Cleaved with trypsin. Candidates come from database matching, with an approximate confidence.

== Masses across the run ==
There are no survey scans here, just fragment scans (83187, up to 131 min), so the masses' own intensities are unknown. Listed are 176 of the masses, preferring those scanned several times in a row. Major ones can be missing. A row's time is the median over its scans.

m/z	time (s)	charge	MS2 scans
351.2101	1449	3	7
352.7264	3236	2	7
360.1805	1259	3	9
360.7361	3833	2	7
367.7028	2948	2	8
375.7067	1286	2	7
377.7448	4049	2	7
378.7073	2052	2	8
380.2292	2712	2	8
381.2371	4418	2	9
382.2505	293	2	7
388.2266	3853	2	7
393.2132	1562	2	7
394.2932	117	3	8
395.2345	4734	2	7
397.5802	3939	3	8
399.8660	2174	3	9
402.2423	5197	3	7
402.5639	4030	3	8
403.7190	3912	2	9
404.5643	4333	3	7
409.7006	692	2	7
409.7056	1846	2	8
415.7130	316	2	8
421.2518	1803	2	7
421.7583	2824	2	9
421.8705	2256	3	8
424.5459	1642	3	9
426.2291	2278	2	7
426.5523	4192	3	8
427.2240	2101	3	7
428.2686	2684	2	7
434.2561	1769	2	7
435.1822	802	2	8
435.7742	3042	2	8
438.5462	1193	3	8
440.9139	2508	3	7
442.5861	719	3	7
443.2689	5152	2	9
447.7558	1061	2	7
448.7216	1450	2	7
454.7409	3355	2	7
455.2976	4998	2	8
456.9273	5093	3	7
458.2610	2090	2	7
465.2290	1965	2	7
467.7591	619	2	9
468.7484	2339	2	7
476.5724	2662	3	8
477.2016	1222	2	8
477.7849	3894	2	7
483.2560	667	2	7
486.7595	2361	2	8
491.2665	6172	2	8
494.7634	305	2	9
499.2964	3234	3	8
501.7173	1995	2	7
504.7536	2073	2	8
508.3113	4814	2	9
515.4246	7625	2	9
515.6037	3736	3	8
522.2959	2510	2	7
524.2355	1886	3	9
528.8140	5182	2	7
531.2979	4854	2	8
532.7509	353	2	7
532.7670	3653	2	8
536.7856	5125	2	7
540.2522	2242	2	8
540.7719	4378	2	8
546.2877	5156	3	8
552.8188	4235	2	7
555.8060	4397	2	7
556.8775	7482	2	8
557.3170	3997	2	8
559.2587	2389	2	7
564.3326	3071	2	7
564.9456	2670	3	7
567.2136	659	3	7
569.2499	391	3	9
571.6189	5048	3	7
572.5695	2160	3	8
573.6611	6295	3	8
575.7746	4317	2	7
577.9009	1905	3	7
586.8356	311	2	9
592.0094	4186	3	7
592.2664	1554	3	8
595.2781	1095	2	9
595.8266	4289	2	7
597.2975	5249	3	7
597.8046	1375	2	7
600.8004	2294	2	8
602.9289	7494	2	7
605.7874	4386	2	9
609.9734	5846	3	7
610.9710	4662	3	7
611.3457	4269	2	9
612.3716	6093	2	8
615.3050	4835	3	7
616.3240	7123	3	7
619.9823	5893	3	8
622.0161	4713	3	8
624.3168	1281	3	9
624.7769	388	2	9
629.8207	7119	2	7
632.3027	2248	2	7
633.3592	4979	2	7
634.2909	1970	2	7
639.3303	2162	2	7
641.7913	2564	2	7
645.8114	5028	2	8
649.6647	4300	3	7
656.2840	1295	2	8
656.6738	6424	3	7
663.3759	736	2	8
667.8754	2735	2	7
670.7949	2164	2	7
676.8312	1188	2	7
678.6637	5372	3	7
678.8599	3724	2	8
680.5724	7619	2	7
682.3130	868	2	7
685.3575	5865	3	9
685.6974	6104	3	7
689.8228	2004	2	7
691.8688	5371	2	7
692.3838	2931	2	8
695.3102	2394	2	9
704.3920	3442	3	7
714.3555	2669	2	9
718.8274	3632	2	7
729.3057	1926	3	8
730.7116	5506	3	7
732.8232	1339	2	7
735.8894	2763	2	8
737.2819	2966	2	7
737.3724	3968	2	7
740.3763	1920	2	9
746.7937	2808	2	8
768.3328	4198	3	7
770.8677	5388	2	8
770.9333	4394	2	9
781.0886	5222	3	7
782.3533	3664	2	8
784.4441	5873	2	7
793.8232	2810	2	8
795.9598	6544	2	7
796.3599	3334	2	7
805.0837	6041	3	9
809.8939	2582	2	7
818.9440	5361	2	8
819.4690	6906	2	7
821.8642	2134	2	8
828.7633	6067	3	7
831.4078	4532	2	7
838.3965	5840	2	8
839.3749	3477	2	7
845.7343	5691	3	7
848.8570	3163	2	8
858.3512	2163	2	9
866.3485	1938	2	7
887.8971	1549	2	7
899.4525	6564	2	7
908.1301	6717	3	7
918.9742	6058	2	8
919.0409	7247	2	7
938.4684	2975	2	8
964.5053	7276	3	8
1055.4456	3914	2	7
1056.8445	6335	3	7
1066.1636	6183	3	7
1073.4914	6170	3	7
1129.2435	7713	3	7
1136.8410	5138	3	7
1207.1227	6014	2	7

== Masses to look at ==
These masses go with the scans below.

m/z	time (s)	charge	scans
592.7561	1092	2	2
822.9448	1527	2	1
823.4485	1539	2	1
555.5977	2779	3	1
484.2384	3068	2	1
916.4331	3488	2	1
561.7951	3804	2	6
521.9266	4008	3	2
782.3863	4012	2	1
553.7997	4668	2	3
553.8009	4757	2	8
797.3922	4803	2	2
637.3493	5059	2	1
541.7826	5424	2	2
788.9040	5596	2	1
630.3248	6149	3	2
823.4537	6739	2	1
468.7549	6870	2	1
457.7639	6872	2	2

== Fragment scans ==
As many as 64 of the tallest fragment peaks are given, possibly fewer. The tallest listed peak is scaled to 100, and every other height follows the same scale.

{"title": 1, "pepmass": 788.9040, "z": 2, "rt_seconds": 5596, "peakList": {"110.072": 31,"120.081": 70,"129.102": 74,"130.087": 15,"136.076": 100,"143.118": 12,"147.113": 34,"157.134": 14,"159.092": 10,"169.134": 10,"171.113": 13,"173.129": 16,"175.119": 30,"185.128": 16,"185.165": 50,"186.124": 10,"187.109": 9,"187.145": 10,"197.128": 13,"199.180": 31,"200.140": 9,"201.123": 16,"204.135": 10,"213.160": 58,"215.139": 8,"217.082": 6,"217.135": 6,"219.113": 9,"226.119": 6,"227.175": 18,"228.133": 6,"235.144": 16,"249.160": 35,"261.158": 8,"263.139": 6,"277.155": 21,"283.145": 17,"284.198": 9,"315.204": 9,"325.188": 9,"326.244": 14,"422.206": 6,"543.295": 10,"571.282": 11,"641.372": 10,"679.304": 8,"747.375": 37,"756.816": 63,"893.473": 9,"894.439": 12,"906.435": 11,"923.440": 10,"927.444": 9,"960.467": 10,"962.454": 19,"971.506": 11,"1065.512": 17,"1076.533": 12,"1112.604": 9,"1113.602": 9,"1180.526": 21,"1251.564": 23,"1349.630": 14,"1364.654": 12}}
Rank 1: LVIADGNFPVESMGK
Estimated confidence: 0.99
Also possible: none found
Matched peaks: 120.081 [imm(F)]; 129.102 [y(1)-H2O]; 130.087 [y(1)-NH3]; 147.113 [y(1)]; 185.165 [a(2)]; 186.124 [y(2)-H2O]; 187.109 [y(2)-NH3]; 204.135 [y(2)]; 213.160 [b(2)]; 326.244 [b(3)]; 422.206 [y(4)]; 747.375 [y(7)]; 894.439 [y(8)]; 1065.512 [y(10)]; 1180.526 [y(11)]; 1251.564 [y(12)]; 1364.654 [y(13)]
Looks chimeric with: ILGSEGLNIADMTNK (2+, m/z 788.41): 227.175 [b(2)]; 261.158 [y(2)]; 284.198 [b(3)]; 679.304 [y(6)]; 906.435 [y(8)]; 1349.630 [y(13)]

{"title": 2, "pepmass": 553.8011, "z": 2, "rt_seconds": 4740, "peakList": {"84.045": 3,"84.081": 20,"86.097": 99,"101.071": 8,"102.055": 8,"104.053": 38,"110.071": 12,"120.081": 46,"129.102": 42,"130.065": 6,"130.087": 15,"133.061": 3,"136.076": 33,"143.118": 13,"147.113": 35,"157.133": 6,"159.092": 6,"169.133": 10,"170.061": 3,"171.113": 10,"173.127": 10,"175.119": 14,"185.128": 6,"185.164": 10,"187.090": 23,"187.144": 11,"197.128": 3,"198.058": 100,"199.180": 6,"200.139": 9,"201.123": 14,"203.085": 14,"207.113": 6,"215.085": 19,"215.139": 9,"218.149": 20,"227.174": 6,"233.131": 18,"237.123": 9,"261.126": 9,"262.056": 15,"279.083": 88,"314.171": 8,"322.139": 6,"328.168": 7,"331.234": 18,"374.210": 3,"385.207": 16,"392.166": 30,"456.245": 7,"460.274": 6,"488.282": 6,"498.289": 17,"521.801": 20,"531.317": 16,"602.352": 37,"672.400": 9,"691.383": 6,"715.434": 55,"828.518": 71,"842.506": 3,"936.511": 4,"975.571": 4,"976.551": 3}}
Rank 1: MM(+15.99)LLAAELAK
Estimated confidence: 0.50
Also possible: MM(+15.99)ILAAELAK (0.50)
Mass alone cannot separate the I and L versions.
Matched peaks, taking the likeliest candidate: 84.045 [imm(E-H2O)]; 84.081 [imm(K-NH3)]; 86.097 [imm(L/I)]; 102.055 [imm(E)]; 104.053 [imm(M)]; 129.102 [y(1)-H2O]; 130.087 [y(1)-NH3]; 147.113 [y(1)]; 157.133 [int(LA-CO)]; 185.128 [int(LA)]; 199.180 [int(LL-CO)]; 200.139 [y(2)-H2O]; 201.123 [y(2)-NH3]; 215.085 [b(2)-CH4SO]; 218.149 [y(2)]; 227.174 [int(LL)]; 233.131 [int(M(+15.99)L-CO)]; 261.126 [int(M(+15.99)L)]; 279.083 [b(2)]; 314.171 [int(AEL)]; 328.168 [b(3)-CH4SO]; 331.234 [y(3)]; 374.210 [int(M(+15.99)LL)]; 385.207 [int(LAAE)]; 392.166 [b(3)]; 460.274 [y(4)]; 488.282 [y(9)++]; 521.801 [prec-CH4SO++]; 531.317 [y(5)]; 602.352 [y(6)]; 715.434 [y(7)]; 828.518 [y(8)]

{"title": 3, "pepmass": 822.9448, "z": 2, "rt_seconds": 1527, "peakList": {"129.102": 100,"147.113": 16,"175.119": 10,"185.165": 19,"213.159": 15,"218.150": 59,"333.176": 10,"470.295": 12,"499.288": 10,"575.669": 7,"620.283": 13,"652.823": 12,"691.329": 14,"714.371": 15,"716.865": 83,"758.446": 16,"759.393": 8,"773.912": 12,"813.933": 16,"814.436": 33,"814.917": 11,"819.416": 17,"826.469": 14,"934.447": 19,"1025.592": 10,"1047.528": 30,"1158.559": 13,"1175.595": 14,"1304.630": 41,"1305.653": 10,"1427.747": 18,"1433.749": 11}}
Rank 1: VIKEQLDKASAEDAK
Estimated confidence: 0.99
Also possible: none found
Matched peaks: 129.102 [y(1)-H2O]; 147.113 [y(1)]; 185.165 [a(2)]; 213.159 [b(2)]; 218.150 [y(2)]; 333.176 [y(3)]; 470.295 [b(4)]; 499.288 [int(IKEQ)]; 620.283 [y(6)]; 652.823 [y(12)++]; 691.329 [y(7)]; 714.371 [b(13)++]; 716.865 [y(13)++]; 813.933 [prec-H2O++]; 814.436 [prec-NH3++]; 819.416 [y(8)]; 826.469 [b(7)]; 934.447 [y(9)]; 1025.592 [b(9)]; 1047.528 [y(10)]; 1158.559 [y(11)-NH3]; 1175.595 [y(11)]; 1304.630 [y(12)]; 1427.747 [b(13)]

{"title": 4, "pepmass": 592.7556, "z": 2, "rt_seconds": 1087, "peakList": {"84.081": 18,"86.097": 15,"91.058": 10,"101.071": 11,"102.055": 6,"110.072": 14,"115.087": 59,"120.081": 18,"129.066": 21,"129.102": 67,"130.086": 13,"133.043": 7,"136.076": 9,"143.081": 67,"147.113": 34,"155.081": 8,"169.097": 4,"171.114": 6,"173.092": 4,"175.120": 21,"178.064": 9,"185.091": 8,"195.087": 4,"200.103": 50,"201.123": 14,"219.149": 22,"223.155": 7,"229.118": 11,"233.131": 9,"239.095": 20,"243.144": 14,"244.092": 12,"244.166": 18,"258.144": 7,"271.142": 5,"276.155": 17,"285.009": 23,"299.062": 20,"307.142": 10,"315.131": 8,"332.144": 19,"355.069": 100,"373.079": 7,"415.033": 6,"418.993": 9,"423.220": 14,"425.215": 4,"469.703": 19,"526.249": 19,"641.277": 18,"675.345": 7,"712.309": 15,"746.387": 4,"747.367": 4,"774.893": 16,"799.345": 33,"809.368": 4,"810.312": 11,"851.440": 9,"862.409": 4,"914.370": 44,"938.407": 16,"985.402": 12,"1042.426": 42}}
Rank 1: AAGADSADSYEK
Estimated confidence: 0.99
Also possible: none found
Matched peaks: 84.081 [imm(K-NH3)]; 102.055 [imm(E)]; 115.087 [a(2)]; 129.102 [y(1)-H2O]; 130.086 [y(1)-NH3]; 136.076 [imm(Y)]; 143.081 [b(2)]; 147.113 [y(1)]; 200.103 [b(3)]; 243.144 [a(4)]; 244.092 [int(GAD)]; 258.144 [y(2)-H2O]; 271.142 [b(4)]; 276.155 [y(2)]; 315.131 [int(AGAD)]; 526.249 [y(4)]; 641.277 [y(5)]; 712.309 [y(6)]; 799.345 [y(7)]; 914.370 [y(8)]; 985.402 [y(9)]; 1042.426 [y(10)]

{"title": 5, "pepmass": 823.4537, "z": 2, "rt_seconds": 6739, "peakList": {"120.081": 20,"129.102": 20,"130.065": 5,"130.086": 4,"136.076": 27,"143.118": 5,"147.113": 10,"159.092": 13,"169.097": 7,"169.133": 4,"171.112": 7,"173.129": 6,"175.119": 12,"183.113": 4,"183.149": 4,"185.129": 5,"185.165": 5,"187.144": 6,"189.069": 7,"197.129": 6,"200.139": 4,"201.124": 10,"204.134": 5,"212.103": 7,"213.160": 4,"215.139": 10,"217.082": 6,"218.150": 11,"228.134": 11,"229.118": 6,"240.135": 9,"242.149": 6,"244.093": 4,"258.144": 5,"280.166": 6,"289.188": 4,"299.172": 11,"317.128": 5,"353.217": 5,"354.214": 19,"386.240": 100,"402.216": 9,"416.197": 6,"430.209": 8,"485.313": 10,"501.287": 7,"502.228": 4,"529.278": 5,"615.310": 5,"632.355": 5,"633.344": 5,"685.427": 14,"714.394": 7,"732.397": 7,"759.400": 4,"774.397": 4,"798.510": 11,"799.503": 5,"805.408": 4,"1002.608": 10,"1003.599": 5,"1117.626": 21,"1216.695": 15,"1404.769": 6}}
Rank 1: AGIGMVDGFLSLVPAAK
Estimated confidence: 0.99
Also possible: none found
Matched peaks: 120.081 [imm(F)]; 129.102 [y(1)-H2O]; 130.086 [y(1)-NH3]; 143.118 [int(GI-CO)]; 147.113 [y(1)]; 169.097 [int(PA)]; 169.133 [int(VP-CO)]; 171.112 [int(GI)]; 185.165 [int(LV-CO)]; 189.069 [int(GM)]; 197.129 [int(VP)]; 200.139 [y(2)-H2O]; 201.124 [y(2)-NH3]; 213.160 [int(LV)]; 218.150 [y(2)]; 228.134 [int(GIG)]; 240.135 [int(PAA)]; 242.149 [b(3)]; 289.188 [y(3)]; 299.172 [b(4)]; 386.240 [y(4)]; 402.216 [a(5)]; 430.209 [b(5)]; 485.313 [y(5)]; 501.287 [a(6)]; 529.278 [b(6)]; 685.427 [y(7)]; 798.510 [y(8)]; 1002.608 [y(10)]; 1117.626 [y(11)]; 1216.695 [y(12)]; 1404.769 [y(14)]

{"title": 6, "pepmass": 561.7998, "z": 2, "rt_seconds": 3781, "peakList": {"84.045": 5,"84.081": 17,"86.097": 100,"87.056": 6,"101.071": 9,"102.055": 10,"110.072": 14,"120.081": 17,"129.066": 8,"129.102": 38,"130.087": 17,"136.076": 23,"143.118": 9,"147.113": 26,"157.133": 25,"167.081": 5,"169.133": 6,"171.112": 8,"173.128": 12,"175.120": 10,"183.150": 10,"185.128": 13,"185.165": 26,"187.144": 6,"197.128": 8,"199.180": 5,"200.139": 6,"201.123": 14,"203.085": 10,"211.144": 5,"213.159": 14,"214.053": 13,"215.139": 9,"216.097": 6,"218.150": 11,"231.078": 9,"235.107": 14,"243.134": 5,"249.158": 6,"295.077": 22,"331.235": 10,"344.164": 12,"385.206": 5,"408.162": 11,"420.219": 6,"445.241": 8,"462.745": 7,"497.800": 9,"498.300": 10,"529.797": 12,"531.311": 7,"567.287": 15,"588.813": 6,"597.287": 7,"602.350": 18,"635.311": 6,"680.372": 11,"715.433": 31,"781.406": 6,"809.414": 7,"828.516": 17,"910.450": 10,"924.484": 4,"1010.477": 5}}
Rank 1: M(+15.99)M(+15.99)LLAAELAK
Estimated confidence: 0.50
Also possible: M(+15.99)M(+15.99)ILAAELAK (0.50)
Mass alone cannot separate the I and L versions.
Matched peaks, taking the likeliest candidate: 84.045 [imm(E-H2O)]; 84.081 [imm(K-NH3)]; 86.097 [imm(L/I)]; 102.055 [imm(E)]; 129.102 [y(1)-H2O]; 130.087 [y(1)-NH3]; 147.113 [y(1)]; 200.139 [y(2)-H2O]; 201.123 [y(2)-NH3]; 218.150 [y(2)]; 231.078 [b(2)-CH4SO]; 295.077 [b(2)]; 331.235 [y(3)]; 344.164 [b(3)-CH4SO]; 385.206 [int(LAAE)]; 408.162 [b(3)]; 529.797 [prec-CH4SO++]; 531.311 [y(5)]; 602.350 [y(6)]; 715.433 [y(7)]; 828.516 [y(8)]

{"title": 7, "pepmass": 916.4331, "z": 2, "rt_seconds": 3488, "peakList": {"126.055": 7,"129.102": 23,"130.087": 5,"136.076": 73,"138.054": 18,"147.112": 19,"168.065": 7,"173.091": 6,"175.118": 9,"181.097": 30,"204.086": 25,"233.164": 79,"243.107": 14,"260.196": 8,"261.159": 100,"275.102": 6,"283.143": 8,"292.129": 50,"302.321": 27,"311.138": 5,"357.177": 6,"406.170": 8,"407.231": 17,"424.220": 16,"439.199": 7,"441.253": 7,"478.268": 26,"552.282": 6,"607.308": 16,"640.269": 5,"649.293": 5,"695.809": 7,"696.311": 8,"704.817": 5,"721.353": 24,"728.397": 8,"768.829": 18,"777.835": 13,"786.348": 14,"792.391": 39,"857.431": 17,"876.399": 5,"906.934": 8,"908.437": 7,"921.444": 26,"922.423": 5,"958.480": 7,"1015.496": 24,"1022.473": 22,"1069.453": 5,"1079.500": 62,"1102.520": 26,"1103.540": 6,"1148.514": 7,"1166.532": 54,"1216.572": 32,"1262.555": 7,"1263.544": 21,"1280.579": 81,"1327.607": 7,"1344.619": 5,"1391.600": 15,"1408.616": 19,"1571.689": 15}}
Rank 1: IFYQNSGTEANEAM(+15.99)IK
Estimated confidence: 0.99
Also possible: none found
Matched peaks: 129.102 [y(1)-H2O]; 130.087 [y(1)-NH3]; 136.076 [imm(Y)]; 147.112 [y(1)]; 233.164 [a(2)]; 243.107 [int(QN)]; 260.196 [y(2)]; 261.159 [b(2)]; 283.143 [int(FY-CO)]; 292.129 [int(YQ)]; 311.138 [int(FY)]; 406.170 [int(YQN)]; 407.231 [y(3)]; 424.220 [b(3)]; 439.199 [int(FYQ)]; 478.268 [y(4)]; 552.282 [b(4)]; 607.308 [y(5)]; 649.293 [b(5)-NH3]; 695.809 [y(13)-H2O++]; 696.311 [y(13)-NH3++]; 704.817 [y(13)++]; 721.353 [y(6)]; 777.835 [y(14)-NH3++]; 786.348 [y(14)++]; 792.391 [y(7)]; 857.431 [y(8)-CH4SO]; 921.444 [y(8)]; 958.480 [y(9)-CH4SO]; 1015.496 [y(10)-CH4SO]; 1022.473 [y(9)]; 1079.500 [y(10)]; 1148.514 [y(11)-H2O]; 1166.532 [y(11)]; 1216.572 [y(12)-CH4SO]; 1262.555 [y(12)-H2O]; 1263.544 [y(12)-NH3]; 1280.579 [y(12)]; 1391.600 [y(13)-NH3]; 1408.616 [y(13)]; 1571.689 [y(14)]

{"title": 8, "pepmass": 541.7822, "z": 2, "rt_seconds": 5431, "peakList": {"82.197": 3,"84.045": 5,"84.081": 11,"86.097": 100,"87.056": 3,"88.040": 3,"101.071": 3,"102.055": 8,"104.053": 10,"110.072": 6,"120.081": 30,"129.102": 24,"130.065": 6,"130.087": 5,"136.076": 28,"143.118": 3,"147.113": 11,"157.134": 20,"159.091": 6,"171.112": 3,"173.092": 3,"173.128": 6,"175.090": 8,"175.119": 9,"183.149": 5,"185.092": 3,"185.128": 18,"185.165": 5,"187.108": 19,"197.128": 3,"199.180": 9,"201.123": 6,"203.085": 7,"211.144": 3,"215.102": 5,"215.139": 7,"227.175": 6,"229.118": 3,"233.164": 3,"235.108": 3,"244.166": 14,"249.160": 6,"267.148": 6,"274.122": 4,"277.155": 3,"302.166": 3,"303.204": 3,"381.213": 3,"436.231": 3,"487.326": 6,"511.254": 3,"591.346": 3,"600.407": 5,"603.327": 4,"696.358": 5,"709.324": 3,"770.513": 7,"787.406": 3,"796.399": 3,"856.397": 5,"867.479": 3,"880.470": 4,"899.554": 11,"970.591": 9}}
Rank 1: MAAISDIFSK
Estimated confidence: 0.99
Also possible: none found
Matched peaks: 84.081 [imm(K-NH3)]; 86.097 [imm(L/I)]; 88.040 [imm(D)]; 104.053 [imm(M)]; 120.081 [imm(F)]; 129.102 [y(1)-H2O]; 130.087 [y(1)-NH3]; 147.113 [y(1)]; 175.090 [a(2)]; 203.085 [b(2)]; 274.122 [b(3)]; 381.213 [y(3)]; 696.358 [y(6)]; 880.470 [y(8)]

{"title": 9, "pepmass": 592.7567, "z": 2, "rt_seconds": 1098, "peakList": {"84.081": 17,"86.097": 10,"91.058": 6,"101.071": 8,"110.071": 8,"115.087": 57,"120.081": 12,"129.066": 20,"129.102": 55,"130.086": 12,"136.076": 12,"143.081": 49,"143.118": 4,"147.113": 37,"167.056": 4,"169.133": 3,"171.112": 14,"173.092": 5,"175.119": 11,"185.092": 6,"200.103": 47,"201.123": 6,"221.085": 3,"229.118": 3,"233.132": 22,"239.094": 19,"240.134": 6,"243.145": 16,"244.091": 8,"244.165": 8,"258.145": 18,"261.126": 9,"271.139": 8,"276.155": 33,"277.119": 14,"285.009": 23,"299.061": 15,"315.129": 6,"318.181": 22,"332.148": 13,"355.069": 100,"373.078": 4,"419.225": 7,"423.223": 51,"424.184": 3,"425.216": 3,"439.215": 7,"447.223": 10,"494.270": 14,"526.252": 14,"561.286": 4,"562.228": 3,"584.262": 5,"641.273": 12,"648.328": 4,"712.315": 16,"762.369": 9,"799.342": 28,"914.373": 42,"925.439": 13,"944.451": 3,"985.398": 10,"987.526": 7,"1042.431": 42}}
Same precursor as scan 4 and at about the same time. Recurring here: scan 4's y(2), y(4), y(5), y(6), y(7), y(8), y(9) and y(10).
Rank 1: AAGADSADSYEK
Estimated confidence: 0.99
Also possible: none found
Matched peaks: 84.081 [imm(K-NH3)]; 101.071 [int(AG-CO)]; 115.087 [a(2)]; 129.066 [int(AG)]; 129.102 [y(1)-H2O]; 130.086 [y(1)-NH3]; 136.076 [imm(Y)]; 143.081 [b(2)]; 147.113 [y(1)]; 200.103 [b(3)]; 243.145 [a(4)]; 244.091 [int(GAD)]; 258.145 [y(2)-H2O]; 271.139 [b(4)]; 276.155 [y(2)]; 315.129 [int(AGAD)]; 439.215 [y(3)]; 526.252 [y(4)]; 641.273 [y(5)]; 712.315 [y(6)]; 799.342 [y(7)]; 914.373 [y(8)]; 985.398 [y(9)]; 1042.431 [y(10)]

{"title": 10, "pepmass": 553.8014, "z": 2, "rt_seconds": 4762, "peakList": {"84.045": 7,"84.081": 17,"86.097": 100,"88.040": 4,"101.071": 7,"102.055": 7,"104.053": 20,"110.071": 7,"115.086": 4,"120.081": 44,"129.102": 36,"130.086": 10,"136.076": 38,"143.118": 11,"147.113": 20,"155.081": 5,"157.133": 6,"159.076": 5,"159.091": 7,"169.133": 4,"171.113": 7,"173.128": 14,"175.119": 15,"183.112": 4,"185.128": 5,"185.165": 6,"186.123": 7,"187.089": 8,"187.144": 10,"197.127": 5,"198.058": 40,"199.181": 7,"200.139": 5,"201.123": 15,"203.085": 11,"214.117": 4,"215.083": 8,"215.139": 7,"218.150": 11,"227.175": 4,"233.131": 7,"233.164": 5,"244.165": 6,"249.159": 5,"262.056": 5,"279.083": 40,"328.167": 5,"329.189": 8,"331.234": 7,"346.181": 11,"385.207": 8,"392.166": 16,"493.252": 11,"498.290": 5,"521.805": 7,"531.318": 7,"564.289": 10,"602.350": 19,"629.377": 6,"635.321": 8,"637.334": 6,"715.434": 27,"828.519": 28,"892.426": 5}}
Rank 1: MM(+15.99)LLAAELAK
Estimated confidence: 0.40
Also possible: MM(+15.99)ILAAELAK (0.40); M(+15.99)MLLAAELAK (0.15)
Matched peaks, taking the likeliest candidate: 84.045 [imm(E-H2O)]; 84.081 [imm(K-NH3)]; 86.097 [imm(L/I)]; 102.055 [imm(E)]; 104.053 [imm(M)]; 129.102 [y(1)-H2O]; 130.086 [y(1)-NH3]; 147.113 [y(1)]; 200.139 [y(2)-H2O]; 201.123 [y(2)-NH3]; 215.083 [b(2)-CH4SO]; 218.150 [y(2)]; 279.083 [b(2)]; 328.167 [b(3)-CH4SO]; 331.234 [y(3)]; 385.207 [int(LAAE)]; 392.166 [b(3)]; 521.805 [prec-CH4SO++]; 531.318 [y(5)]; 602.350 [y(6)]; 715.434 [y(7)]; 828.519 [y(8)]

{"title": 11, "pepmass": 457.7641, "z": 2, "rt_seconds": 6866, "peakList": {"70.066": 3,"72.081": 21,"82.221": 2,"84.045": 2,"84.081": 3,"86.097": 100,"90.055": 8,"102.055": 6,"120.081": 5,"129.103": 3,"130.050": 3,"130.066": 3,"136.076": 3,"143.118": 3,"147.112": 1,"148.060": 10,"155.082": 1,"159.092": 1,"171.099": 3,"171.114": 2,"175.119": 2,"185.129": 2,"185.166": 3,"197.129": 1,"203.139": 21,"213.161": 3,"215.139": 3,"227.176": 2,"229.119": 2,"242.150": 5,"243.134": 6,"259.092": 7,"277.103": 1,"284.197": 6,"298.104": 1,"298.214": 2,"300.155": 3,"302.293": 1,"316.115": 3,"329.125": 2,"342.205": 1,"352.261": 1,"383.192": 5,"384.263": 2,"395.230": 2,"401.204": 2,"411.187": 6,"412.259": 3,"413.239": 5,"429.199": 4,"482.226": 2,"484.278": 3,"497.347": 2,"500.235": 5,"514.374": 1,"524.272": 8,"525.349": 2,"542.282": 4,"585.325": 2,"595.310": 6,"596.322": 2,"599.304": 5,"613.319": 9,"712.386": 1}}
Rank 1: EADILAVLA
Estimated confidence: 0.99
Also possible: none found
Matched peaks: 72.081 [imm(V)]; 84.045 [imm(E-H2O)]; 86.097 [imm(L/I)]; 90.055 [y(1)]; 102.055 [a(1)]; 143.118 [int(AV-CO)]; 171.114 [int(AV)]; 185.129 [y(2)-H2O]; 185.166 [int(VL-CO)]; 203.139 [y(2)]; 213.161 [int(VL)]; 227.176 [int(IL)]; 229.119 [int(DI)]; 284.197 [y(3)-H2O]; 298.104 [b(3)-H2O]; 298.214 [int(ILA)]; 300.155 [int(ADI)]; 316.115 [b(3)]; 342.205 [int(DIL)]; 401.204 [a(4)]; 411.187 [b(4)-H2O]; 413.239 [int(ADIL)]; 429.199 [b(4)]; 524.272 [b(5)-H2O]; 542.282 [b(5)]; 585.325 [a(6)]; 595.310 [b(6)-H2O]; 613.319 [b(6)]; 712.386 [b(7)]

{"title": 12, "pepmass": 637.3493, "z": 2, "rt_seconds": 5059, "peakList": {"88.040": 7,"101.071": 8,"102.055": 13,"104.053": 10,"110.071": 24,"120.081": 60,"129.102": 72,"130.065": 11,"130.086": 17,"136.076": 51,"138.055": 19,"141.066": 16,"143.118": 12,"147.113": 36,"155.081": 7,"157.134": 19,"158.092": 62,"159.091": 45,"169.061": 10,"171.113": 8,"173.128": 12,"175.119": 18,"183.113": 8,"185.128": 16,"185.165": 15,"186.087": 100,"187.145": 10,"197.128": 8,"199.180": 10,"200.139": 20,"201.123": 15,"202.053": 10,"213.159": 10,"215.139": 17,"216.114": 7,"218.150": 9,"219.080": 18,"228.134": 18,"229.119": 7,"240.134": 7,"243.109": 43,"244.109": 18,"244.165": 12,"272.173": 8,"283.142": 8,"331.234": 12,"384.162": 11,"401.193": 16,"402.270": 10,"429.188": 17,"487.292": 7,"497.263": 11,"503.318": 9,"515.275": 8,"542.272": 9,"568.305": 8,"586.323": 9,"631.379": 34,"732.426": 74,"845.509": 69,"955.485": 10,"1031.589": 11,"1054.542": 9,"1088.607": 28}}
Rank 1: NAGWLTGATALAK
Estimated confidence: 0.99
Also possible: none found
Matched peaks: 129.102 [y(1)-H2O]; 130.086 [y(1)-NH3]; 147.113 [y(1)]; 157.134 [int(AL-CO)]; 158.092 [a(2)]; 159.091 [imm(W)]; 169.061 [b(2)-NH3]; 185.128 [int(AL)]; 186.087 [b(2)]; 187.145 [int(LT-CO)]; 197.128 [int(LT-H2O)]; 200.139 [y(2)-H2O]; 201.123 [y(2)-NH3]; 215.139 [int(LT)]; 216.114 [int(GW-CO)]; 218.150 [y(2)]; 243.109 [b(3)]; 244.109 [int(GW)]; 331.234 [y(3)]; 401.193 [a(4)]; 402.270 [y(4)]; 429.188 [b(4)]; 503.318 [y(5)]; 542.272 [b(5)]; 631.379 [y(7)]; 732.426 [y(8)]; 845.509 [y(9)]; 1031.589 [y(10)]; 1088.607 [y(11)]

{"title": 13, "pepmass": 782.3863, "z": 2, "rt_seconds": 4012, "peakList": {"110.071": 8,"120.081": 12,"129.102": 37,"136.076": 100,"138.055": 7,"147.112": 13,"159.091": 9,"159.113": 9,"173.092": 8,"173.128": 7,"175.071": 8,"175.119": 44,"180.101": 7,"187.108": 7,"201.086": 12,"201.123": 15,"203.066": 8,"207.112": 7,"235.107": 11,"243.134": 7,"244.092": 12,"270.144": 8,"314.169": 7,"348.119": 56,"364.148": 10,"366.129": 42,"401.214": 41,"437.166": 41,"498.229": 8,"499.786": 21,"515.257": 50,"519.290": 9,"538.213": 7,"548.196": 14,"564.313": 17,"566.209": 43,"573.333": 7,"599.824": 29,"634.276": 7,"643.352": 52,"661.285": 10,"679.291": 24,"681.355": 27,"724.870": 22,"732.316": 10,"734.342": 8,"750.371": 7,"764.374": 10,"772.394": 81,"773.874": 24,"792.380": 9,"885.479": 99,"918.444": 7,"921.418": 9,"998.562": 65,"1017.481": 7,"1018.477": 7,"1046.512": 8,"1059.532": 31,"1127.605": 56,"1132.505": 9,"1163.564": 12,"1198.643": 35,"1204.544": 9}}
Rank 1: DSYAELLEKNPER
Estimated confidence: 0.99
Also possible: none found
Matched peaks: 136.076 [imm(Y)]; 173.092 [int(AE-CO)]; 175.071 [a(2)]; 175.119 [y(1)]; 201.086 [int(AE)]; 203.066 [b(2)]; 207.112 [int(YA-CO)]; 235.107 [int(YA)]; 243.134 [int(EL)]; 314.169 [int(AEL)]; 348.119 [b(3)-H2O]; 364.148 [int(YAE)]; 366.129 [b(3)]; 401.214 [y(3)]; 437.166 [b(4)]; 498.229 [y(4)-NH3]; 499.786 [y(8)++]; 515.257 [y(4)]; 538.213 [a(5)]; 548.196 [b(5)-H2O]; 566.209 [b(5)]; 599.824 [y(10)++]; 643.352 [y(5)]; 661.285 [b(6)-H2O]; 679.291 [b(6)]; 681.355 [y(11)++]; 724.870 [y(12)++]; 772.394 [y(6)]; 773.874 [prec-NH3++]; 792.380 [b(7)]; 885.479 [y(7)]; 921.418 [b(8)]; 998.562 [y(8)]; 1127.605 [y(9)]; 1163.564 [b(10)]; 1198.643 [y(10)]

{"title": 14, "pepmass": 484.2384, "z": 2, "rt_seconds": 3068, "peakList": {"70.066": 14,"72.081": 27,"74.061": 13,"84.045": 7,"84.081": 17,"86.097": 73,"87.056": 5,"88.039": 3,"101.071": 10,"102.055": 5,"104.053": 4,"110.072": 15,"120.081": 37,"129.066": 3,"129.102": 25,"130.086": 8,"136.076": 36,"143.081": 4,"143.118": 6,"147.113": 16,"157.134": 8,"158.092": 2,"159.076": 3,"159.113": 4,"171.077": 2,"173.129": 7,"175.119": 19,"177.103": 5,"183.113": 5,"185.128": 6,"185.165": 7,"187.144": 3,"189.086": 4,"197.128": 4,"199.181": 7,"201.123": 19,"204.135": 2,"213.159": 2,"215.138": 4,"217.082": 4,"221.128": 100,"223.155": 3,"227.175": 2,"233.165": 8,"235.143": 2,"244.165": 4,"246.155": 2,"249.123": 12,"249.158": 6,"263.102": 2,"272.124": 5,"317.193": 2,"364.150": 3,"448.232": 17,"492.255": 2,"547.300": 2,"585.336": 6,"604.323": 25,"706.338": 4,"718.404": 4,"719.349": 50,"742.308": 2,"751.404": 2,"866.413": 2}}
Rank 1: TFDGVMAAR
Estimated confidence: 0.99
Also possible: none found
Matched peaks: 72.081 [imm(V)]; 74.061 [a(1)]; 88.039 [imm(D)]; 104.053 [imm(M)]; 120.081 [imm(F)]; 143.081 [int(AA)]; 158.092 [y(1)-NH3]; 175.119 [y(1)]; 221.128 [a(2)]; 246.155 [y(2)]; 249.123 [b(2)]; 263.102 [int(FD)]; 272.124 [int(DGV)]; 317.193 [y(3)]; 364.150 [b(3)]; 448.232 [y(4)]; 547.300 [y(5)]; 604.323 [y(6)]; 719.349 [y(7)]; 866.413 [y(8)]

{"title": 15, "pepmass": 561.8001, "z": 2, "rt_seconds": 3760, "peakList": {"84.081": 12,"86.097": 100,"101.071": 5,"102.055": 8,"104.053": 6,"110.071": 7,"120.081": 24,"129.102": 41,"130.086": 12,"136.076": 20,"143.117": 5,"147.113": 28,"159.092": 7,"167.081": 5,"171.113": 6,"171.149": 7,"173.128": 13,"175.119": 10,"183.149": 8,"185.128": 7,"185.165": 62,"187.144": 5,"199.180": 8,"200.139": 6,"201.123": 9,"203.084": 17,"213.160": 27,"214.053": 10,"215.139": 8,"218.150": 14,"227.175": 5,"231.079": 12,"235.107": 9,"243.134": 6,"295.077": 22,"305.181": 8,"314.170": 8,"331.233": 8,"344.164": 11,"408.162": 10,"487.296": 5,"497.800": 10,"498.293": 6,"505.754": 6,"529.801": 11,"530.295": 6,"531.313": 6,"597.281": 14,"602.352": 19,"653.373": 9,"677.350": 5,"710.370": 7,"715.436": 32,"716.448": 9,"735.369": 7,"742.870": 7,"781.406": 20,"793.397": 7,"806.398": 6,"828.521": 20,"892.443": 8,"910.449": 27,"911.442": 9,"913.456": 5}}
Rank 1: M(+15.99)M(+15.99)LLAAELAK
Estimated confidence: 0.50
Also possible: M(+15.99)M(+15.99)ILAAELAK (0.50)
Mass alone cannot separate the I and L versions.
Matched peaks, taking the likeliest candidate: 84.081 [imm(K-NH3)]; 86.097 [imm(L/I)]; 102.055 [imm(E)]; 104.053 [imm(M)]; 129.102 [y(1)-H2O]; 130.086 [y(1)-NH3]; 147.113 [y(1)]; 200.139 [y(2)-H2O]; 201.123 [y(2)-NH3]; 218.150 [y(2)]; 231.079 [b(2)-CH4SO]; 295.077 [b(2)]; 314.170 [int(AEL)]; 331.233 [y(3)]; 344.164 [b(3)-CH4SO]; 408.162 [b(3)]; 529.801 [prec-CH4SO++]; 531.313 [y(5)]; 602.352 [y(6)]; 715.436 [y(7)]; 828.521 [y(8)]

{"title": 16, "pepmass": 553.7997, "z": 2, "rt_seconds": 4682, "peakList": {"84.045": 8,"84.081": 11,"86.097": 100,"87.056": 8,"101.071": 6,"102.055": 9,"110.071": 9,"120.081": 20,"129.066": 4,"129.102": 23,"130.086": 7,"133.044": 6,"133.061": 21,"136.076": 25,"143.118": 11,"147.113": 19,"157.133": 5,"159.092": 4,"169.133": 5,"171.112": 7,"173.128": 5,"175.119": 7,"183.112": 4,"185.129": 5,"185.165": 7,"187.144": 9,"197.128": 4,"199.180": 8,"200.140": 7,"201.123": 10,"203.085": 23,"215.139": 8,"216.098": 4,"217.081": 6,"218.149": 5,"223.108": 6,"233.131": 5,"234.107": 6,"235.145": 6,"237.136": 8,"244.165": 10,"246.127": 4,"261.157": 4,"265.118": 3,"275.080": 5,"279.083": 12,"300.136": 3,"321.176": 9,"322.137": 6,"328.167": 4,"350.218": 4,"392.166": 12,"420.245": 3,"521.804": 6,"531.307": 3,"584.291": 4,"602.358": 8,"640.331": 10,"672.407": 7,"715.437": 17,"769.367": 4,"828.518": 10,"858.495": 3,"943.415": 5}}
Rank 1: M(+15.99)MLLAAELAK
Estimated confidence: 0.35
Also possible: M(+15.99)MILAAELAK (0.35); MM(+15.99)LLAAELAK (0.30)
Matched peaks, taking the likeliest candidate: 84.045 [imm(E-H2O)]; 84.081 [imm(K-NH3)]; 86.097 [imm(L/I)]; 102.055 [imm(E)]; 129.102 [y(1)-H2O]; 130.086 [y(1)-NH3]; 147.113 [y(1)]; 200.140 [y(2)-H2O]; 201.123 [y(2)-NH3]; 218.149 [y(2)]; 279.083 [b(2)]; 328.167 [b(3)-CH4SO]; 392.166 [b(3)]; 521.804 [prec-CH4SO++]; 715.437 [y(7)]; 828.518 [y(8)]

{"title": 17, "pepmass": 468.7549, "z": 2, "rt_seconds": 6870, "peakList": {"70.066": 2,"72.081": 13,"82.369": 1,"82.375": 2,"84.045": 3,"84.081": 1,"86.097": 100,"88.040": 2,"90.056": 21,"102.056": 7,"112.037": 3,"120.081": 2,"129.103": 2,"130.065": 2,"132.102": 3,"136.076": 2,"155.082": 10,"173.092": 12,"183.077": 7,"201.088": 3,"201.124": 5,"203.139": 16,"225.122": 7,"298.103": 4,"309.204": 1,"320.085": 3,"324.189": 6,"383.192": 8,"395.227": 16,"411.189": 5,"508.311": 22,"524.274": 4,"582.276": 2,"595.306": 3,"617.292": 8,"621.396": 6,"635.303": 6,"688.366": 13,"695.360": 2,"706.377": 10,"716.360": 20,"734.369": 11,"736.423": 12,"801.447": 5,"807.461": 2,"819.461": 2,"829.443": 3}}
Rank 1: not identified

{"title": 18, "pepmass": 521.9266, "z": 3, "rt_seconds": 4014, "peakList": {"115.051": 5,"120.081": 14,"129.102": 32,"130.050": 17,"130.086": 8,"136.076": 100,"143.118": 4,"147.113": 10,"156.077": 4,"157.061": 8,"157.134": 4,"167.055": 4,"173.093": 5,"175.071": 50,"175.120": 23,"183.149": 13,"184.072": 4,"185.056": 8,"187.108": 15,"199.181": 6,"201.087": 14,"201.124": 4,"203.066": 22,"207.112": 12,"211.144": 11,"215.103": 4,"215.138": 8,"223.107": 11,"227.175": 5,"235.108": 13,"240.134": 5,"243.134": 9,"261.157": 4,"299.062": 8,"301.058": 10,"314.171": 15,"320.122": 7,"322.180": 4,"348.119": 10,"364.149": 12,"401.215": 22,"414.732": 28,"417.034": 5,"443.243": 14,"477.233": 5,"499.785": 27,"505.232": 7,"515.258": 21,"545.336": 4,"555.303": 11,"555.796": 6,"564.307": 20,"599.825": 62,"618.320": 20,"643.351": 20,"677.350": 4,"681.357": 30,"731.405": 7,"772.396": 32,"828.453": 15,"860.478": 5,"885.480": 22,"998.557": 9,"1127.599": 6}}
Same neutral mass as scan 13, in a different charge state and at about the same time. Shared peaks include scan 13's y(5), y(6), y(7), y(8), y(8)++, y(9), y(10)++ and y(11)++.
Rank 1: DSYAELLEKNPER
Estimated confidence: 0.99
Also possible: none found
Matched peaks: 136.076 [imm(Y)]; 173.093 [int(AE-CO)]; 175.071 [a(2)]; 175.120 [y(1)]; 185.056 [b(2)-H2O]; 199.181 [int(LL-CO)]; 201.087 [int(AE)]; 203.066 [b(2)]; 207.112 [int(YA-CO)]; 215.138 [int(EL-CO)]; 227.175 [int(LL)]; 235.108 [int(YA)]; 243.134 [int(EL)]; 314.171 [int(AEL)]; 322.180 [y(5)++]; 348.119 [b(3)-H2O]; 364.149 [int(YAE)]; 401.215 [y(3)]; 443.243 [y(7)++]; 477.233 [int(YAEL)]; 499.785 [y(8)++]; 515.258 [y(4)]; 555.303 [y(9)-H2O++]; 555.796 [y(9)-NH3++]; 564.307 [y(9)++]; 599.825 [y(10)++]; 643.351 [y(5)]; 681.357 [y(11)++]; 772.396 [y(6)]; 885.480 [y(7)]; 998.557 [y(8)]; 1127.599 [y(9)]

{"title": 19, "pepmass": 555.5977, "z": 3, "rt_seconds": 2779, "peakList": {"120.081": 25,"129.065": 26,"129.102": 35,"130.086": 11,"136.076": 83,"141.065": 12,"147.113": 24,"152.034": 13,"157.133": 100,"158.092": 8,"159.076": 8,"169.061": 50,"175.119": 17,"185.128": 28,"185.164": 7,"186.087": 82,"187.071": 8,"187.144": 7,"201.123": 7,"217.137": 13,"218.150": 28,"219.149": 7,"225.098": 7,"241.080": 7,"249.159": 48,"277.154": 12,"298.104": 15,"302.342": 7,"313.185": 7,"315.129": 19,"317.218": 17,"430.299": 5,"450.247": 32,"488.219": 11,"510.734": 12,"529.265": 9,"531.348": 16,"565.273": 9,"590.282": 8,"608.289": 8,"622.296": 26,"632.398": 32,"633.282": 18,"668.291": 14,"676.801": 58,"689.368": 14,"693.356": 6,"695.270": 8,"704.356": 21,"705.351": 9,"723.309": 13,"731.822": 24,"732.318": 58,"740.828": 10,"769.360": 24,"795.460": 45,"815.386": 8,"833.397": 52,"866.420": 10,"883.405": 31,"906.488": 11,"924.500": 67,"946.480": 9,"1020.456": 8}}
Rank 1: ALQSGTSHNFGDGFAR
Estimated confidence: 0.99
Also possible: none found
Matched peaks: 120.081 [imm(F)]; 157.133 [a(2)]; 158.092 [y(1)-NH3]; 175.119 [y(1)]; 185.128 [b(2)]; 313.185 [b(3)]; 450.247 [y(4)]; 510.734 [y(9)++]; 565.273 [y(5)]; 622.296 [y(6)]; 633.282 [y(12)++]; 668.291 [y(13)-NH3++]; 676.801 [y(13)++]; 731.822 [y(14)-H2O++]; 732.318 [y(14)-NH3++]; 740.828 [y(14)++]; 769.360 [y(7)]; 883.405 [y(8)]; 1020.456 [y(9)]

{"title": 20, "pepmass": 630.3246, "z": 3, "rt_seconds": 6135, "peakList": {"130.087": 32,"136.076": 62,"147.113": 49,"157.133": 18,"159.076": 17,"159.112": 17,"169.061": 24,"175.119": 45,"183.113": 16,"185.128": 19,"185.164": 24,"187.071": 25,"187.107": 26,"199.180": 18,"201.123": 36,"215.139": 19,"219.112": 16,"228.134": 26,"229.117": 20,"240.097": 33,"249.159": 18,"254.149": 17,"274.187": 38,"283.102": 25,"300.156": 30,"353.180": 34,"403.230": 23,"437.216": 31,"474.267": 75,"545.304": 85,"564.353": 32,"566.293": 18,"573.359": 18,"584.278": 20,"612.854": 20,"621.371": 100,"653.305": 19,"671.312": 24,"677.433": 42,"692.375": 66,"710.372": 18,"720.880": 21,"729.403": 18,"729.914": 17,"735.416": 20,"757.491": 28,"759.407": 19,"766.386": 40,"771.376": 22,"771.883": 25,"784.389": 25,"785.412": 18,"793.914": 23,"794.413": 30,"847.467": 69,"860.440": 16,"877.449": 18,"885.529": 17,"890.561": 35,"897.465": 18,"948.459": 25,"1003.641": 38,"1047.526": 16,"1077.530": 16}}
Rank 1: EGNEDSEKIQ(+0.98)ALVDVLK isolated at M+1
Estimated confidence: 0.45
Also possible: EGN(+0.98)EDSEKIQALVDVLK isolated at M+1 (0.15); EGNEDSEKIQALVDVLK isolated at M+2 (0.05)
Either deamidation, or the instrument picked a heavier isotope.
Matched peaks, taking the likeliest candidate: 130.087 [y(1)-NH3]; 147.113 [y(1)]; 159.076 [a(2)]; 169.061 [b(2)-H2O]; 187.071 [b(2)]; 283.102 [b(3)-H2O]; 564.353 [y(10)++]; 573.359 [y(5)]; 729.914 [y(13)++]; 757.491 [y(7)]; 785.412 [y(14)-H2O++]; 794.413 [y(14)++]

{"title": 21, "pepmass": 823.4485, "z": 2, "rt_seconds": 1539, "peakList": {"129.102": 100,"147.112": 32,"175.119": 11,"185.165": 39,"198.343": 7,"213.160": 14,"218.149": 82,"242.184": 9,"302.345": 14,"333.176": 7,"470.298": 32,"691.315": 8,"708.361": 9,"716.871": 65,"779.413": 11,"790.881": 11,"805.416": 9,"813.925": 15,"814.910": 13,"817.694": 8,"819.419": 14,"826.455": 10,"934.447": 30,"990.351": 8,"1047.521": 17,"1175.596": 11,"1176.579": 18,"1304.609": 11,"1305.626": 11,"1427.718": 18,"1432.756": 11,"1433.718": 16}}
Rank 1: VIKEQLDKASAEDAK isolated at M+1
Estimated confidence: 0.99
Also possible: none found
Matched peaks: 129.102 [y(1)-H2O]; 147.112 [y(1)]; 185.165 [a(2)]; 213.160 [b(2)]; 218.149 [y(2)]; 242.184 [int(IK)]; 333.176 [y(3)]; 470.298 [b(4)]; 691.315 [y(7)]; 708.361 [y(13)-NH3++]; 716.871 [y(13)++]; 813.925 [prec-H2O++]; 819.419 [y(8)]; 826.455 [b(7)]; 934.447 [y(9)]; 1047.521 [y(10)]; 1175.596 [y(11)]; 1304.609 [y(12)]; 1427.718 [b(13)]; 1432.756 [y(13)]

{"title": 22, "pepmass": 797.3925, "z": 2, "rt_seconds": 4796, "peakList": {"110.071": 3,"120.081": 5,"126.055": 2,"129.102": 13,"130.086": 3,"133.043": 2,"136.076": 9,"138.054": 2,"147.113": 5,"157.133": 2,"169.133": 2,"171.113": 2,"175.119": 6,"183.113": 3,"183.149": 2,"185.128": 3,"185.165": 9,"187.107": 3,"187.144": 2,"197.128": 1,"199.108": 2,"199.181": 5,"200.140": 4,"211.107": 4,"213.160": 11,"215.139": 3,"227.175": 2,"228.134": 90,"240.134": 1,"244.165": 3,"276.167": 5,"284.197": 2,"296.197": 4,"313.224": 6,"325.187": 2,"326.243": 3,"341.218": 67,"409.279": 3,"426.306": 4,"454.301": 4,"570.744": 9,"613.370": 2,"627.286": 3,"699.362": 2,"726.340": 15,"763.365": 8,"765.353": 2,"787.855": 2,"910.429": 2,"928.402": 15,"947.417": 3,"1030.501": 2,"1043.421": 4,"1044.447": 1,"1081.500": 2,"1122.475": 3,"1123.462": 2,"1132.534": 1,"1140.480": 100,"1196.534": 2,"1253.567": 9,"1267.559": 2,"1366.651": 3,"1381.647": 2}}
Rank 1: LVIADGNFPVESM(+15.99)GK isolated at M+1
Estimated confidence: 0.40
Also possible: none found
Matched peaks: 120.081 [imm(F)]; 129.102 [y(1)-H2O]; 130.086 [y(1)-NH3]; 147.113 [y(1)]; 185.165 [a(2)]; 187.107 [y(2)-NH3]; 213.160 [b(2)]; 326.243 [b(3)]; 699.362 [y(7)-CH4SO]; 763.365 [y(7)]; 910.429 [y(8)]; 1081.500 [y(10)]; 1196.534 [y(11)]; 1267.559 [y(12)]

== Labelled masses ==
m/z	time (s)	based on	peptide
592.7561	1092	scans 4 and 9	AAGADSADSYEK
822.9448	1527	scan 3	VIKEQLDKASAEDAK
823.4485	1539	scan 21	VIKEQLDKASAEDAK isolated at M+1
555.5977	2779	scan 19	ALQSGTSHNFGDGFAR
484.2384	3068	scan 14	TFDGVMAAR
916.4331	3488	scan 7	IFYQNSGTEANEAM(+15.99)IK
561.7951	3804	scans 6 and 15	M(+15.99)M(+15.99)LLAAELAK (I or L uncertain)
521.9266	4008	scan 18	DSYAELLEKNPER
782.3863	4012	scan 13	DSYAELLEKNPER
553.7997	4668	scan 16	M(+15.99)MLLAAELAK (site uncertain)
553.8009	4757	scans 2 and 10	MM(+15.99)LLAAELAK (I or L uncertain)
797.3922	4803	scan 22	LVIADGNFPVESM(+15.99)GK isolated at M+1 (only a guess)
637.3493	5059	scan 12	NAGWLTGATALAK
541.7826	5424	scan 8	MAAISDIFSK
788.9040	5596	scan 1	LVIADGNFPVESMGK
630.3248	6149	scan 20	EGNEDSEKIQ(+0.98)ALVDVLK isolated at M+1 (only a guess)
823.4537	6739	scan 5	AGIGMVDGFLSLVPAAK
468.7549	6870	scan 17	unknown
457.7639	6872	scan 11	EADILAVLA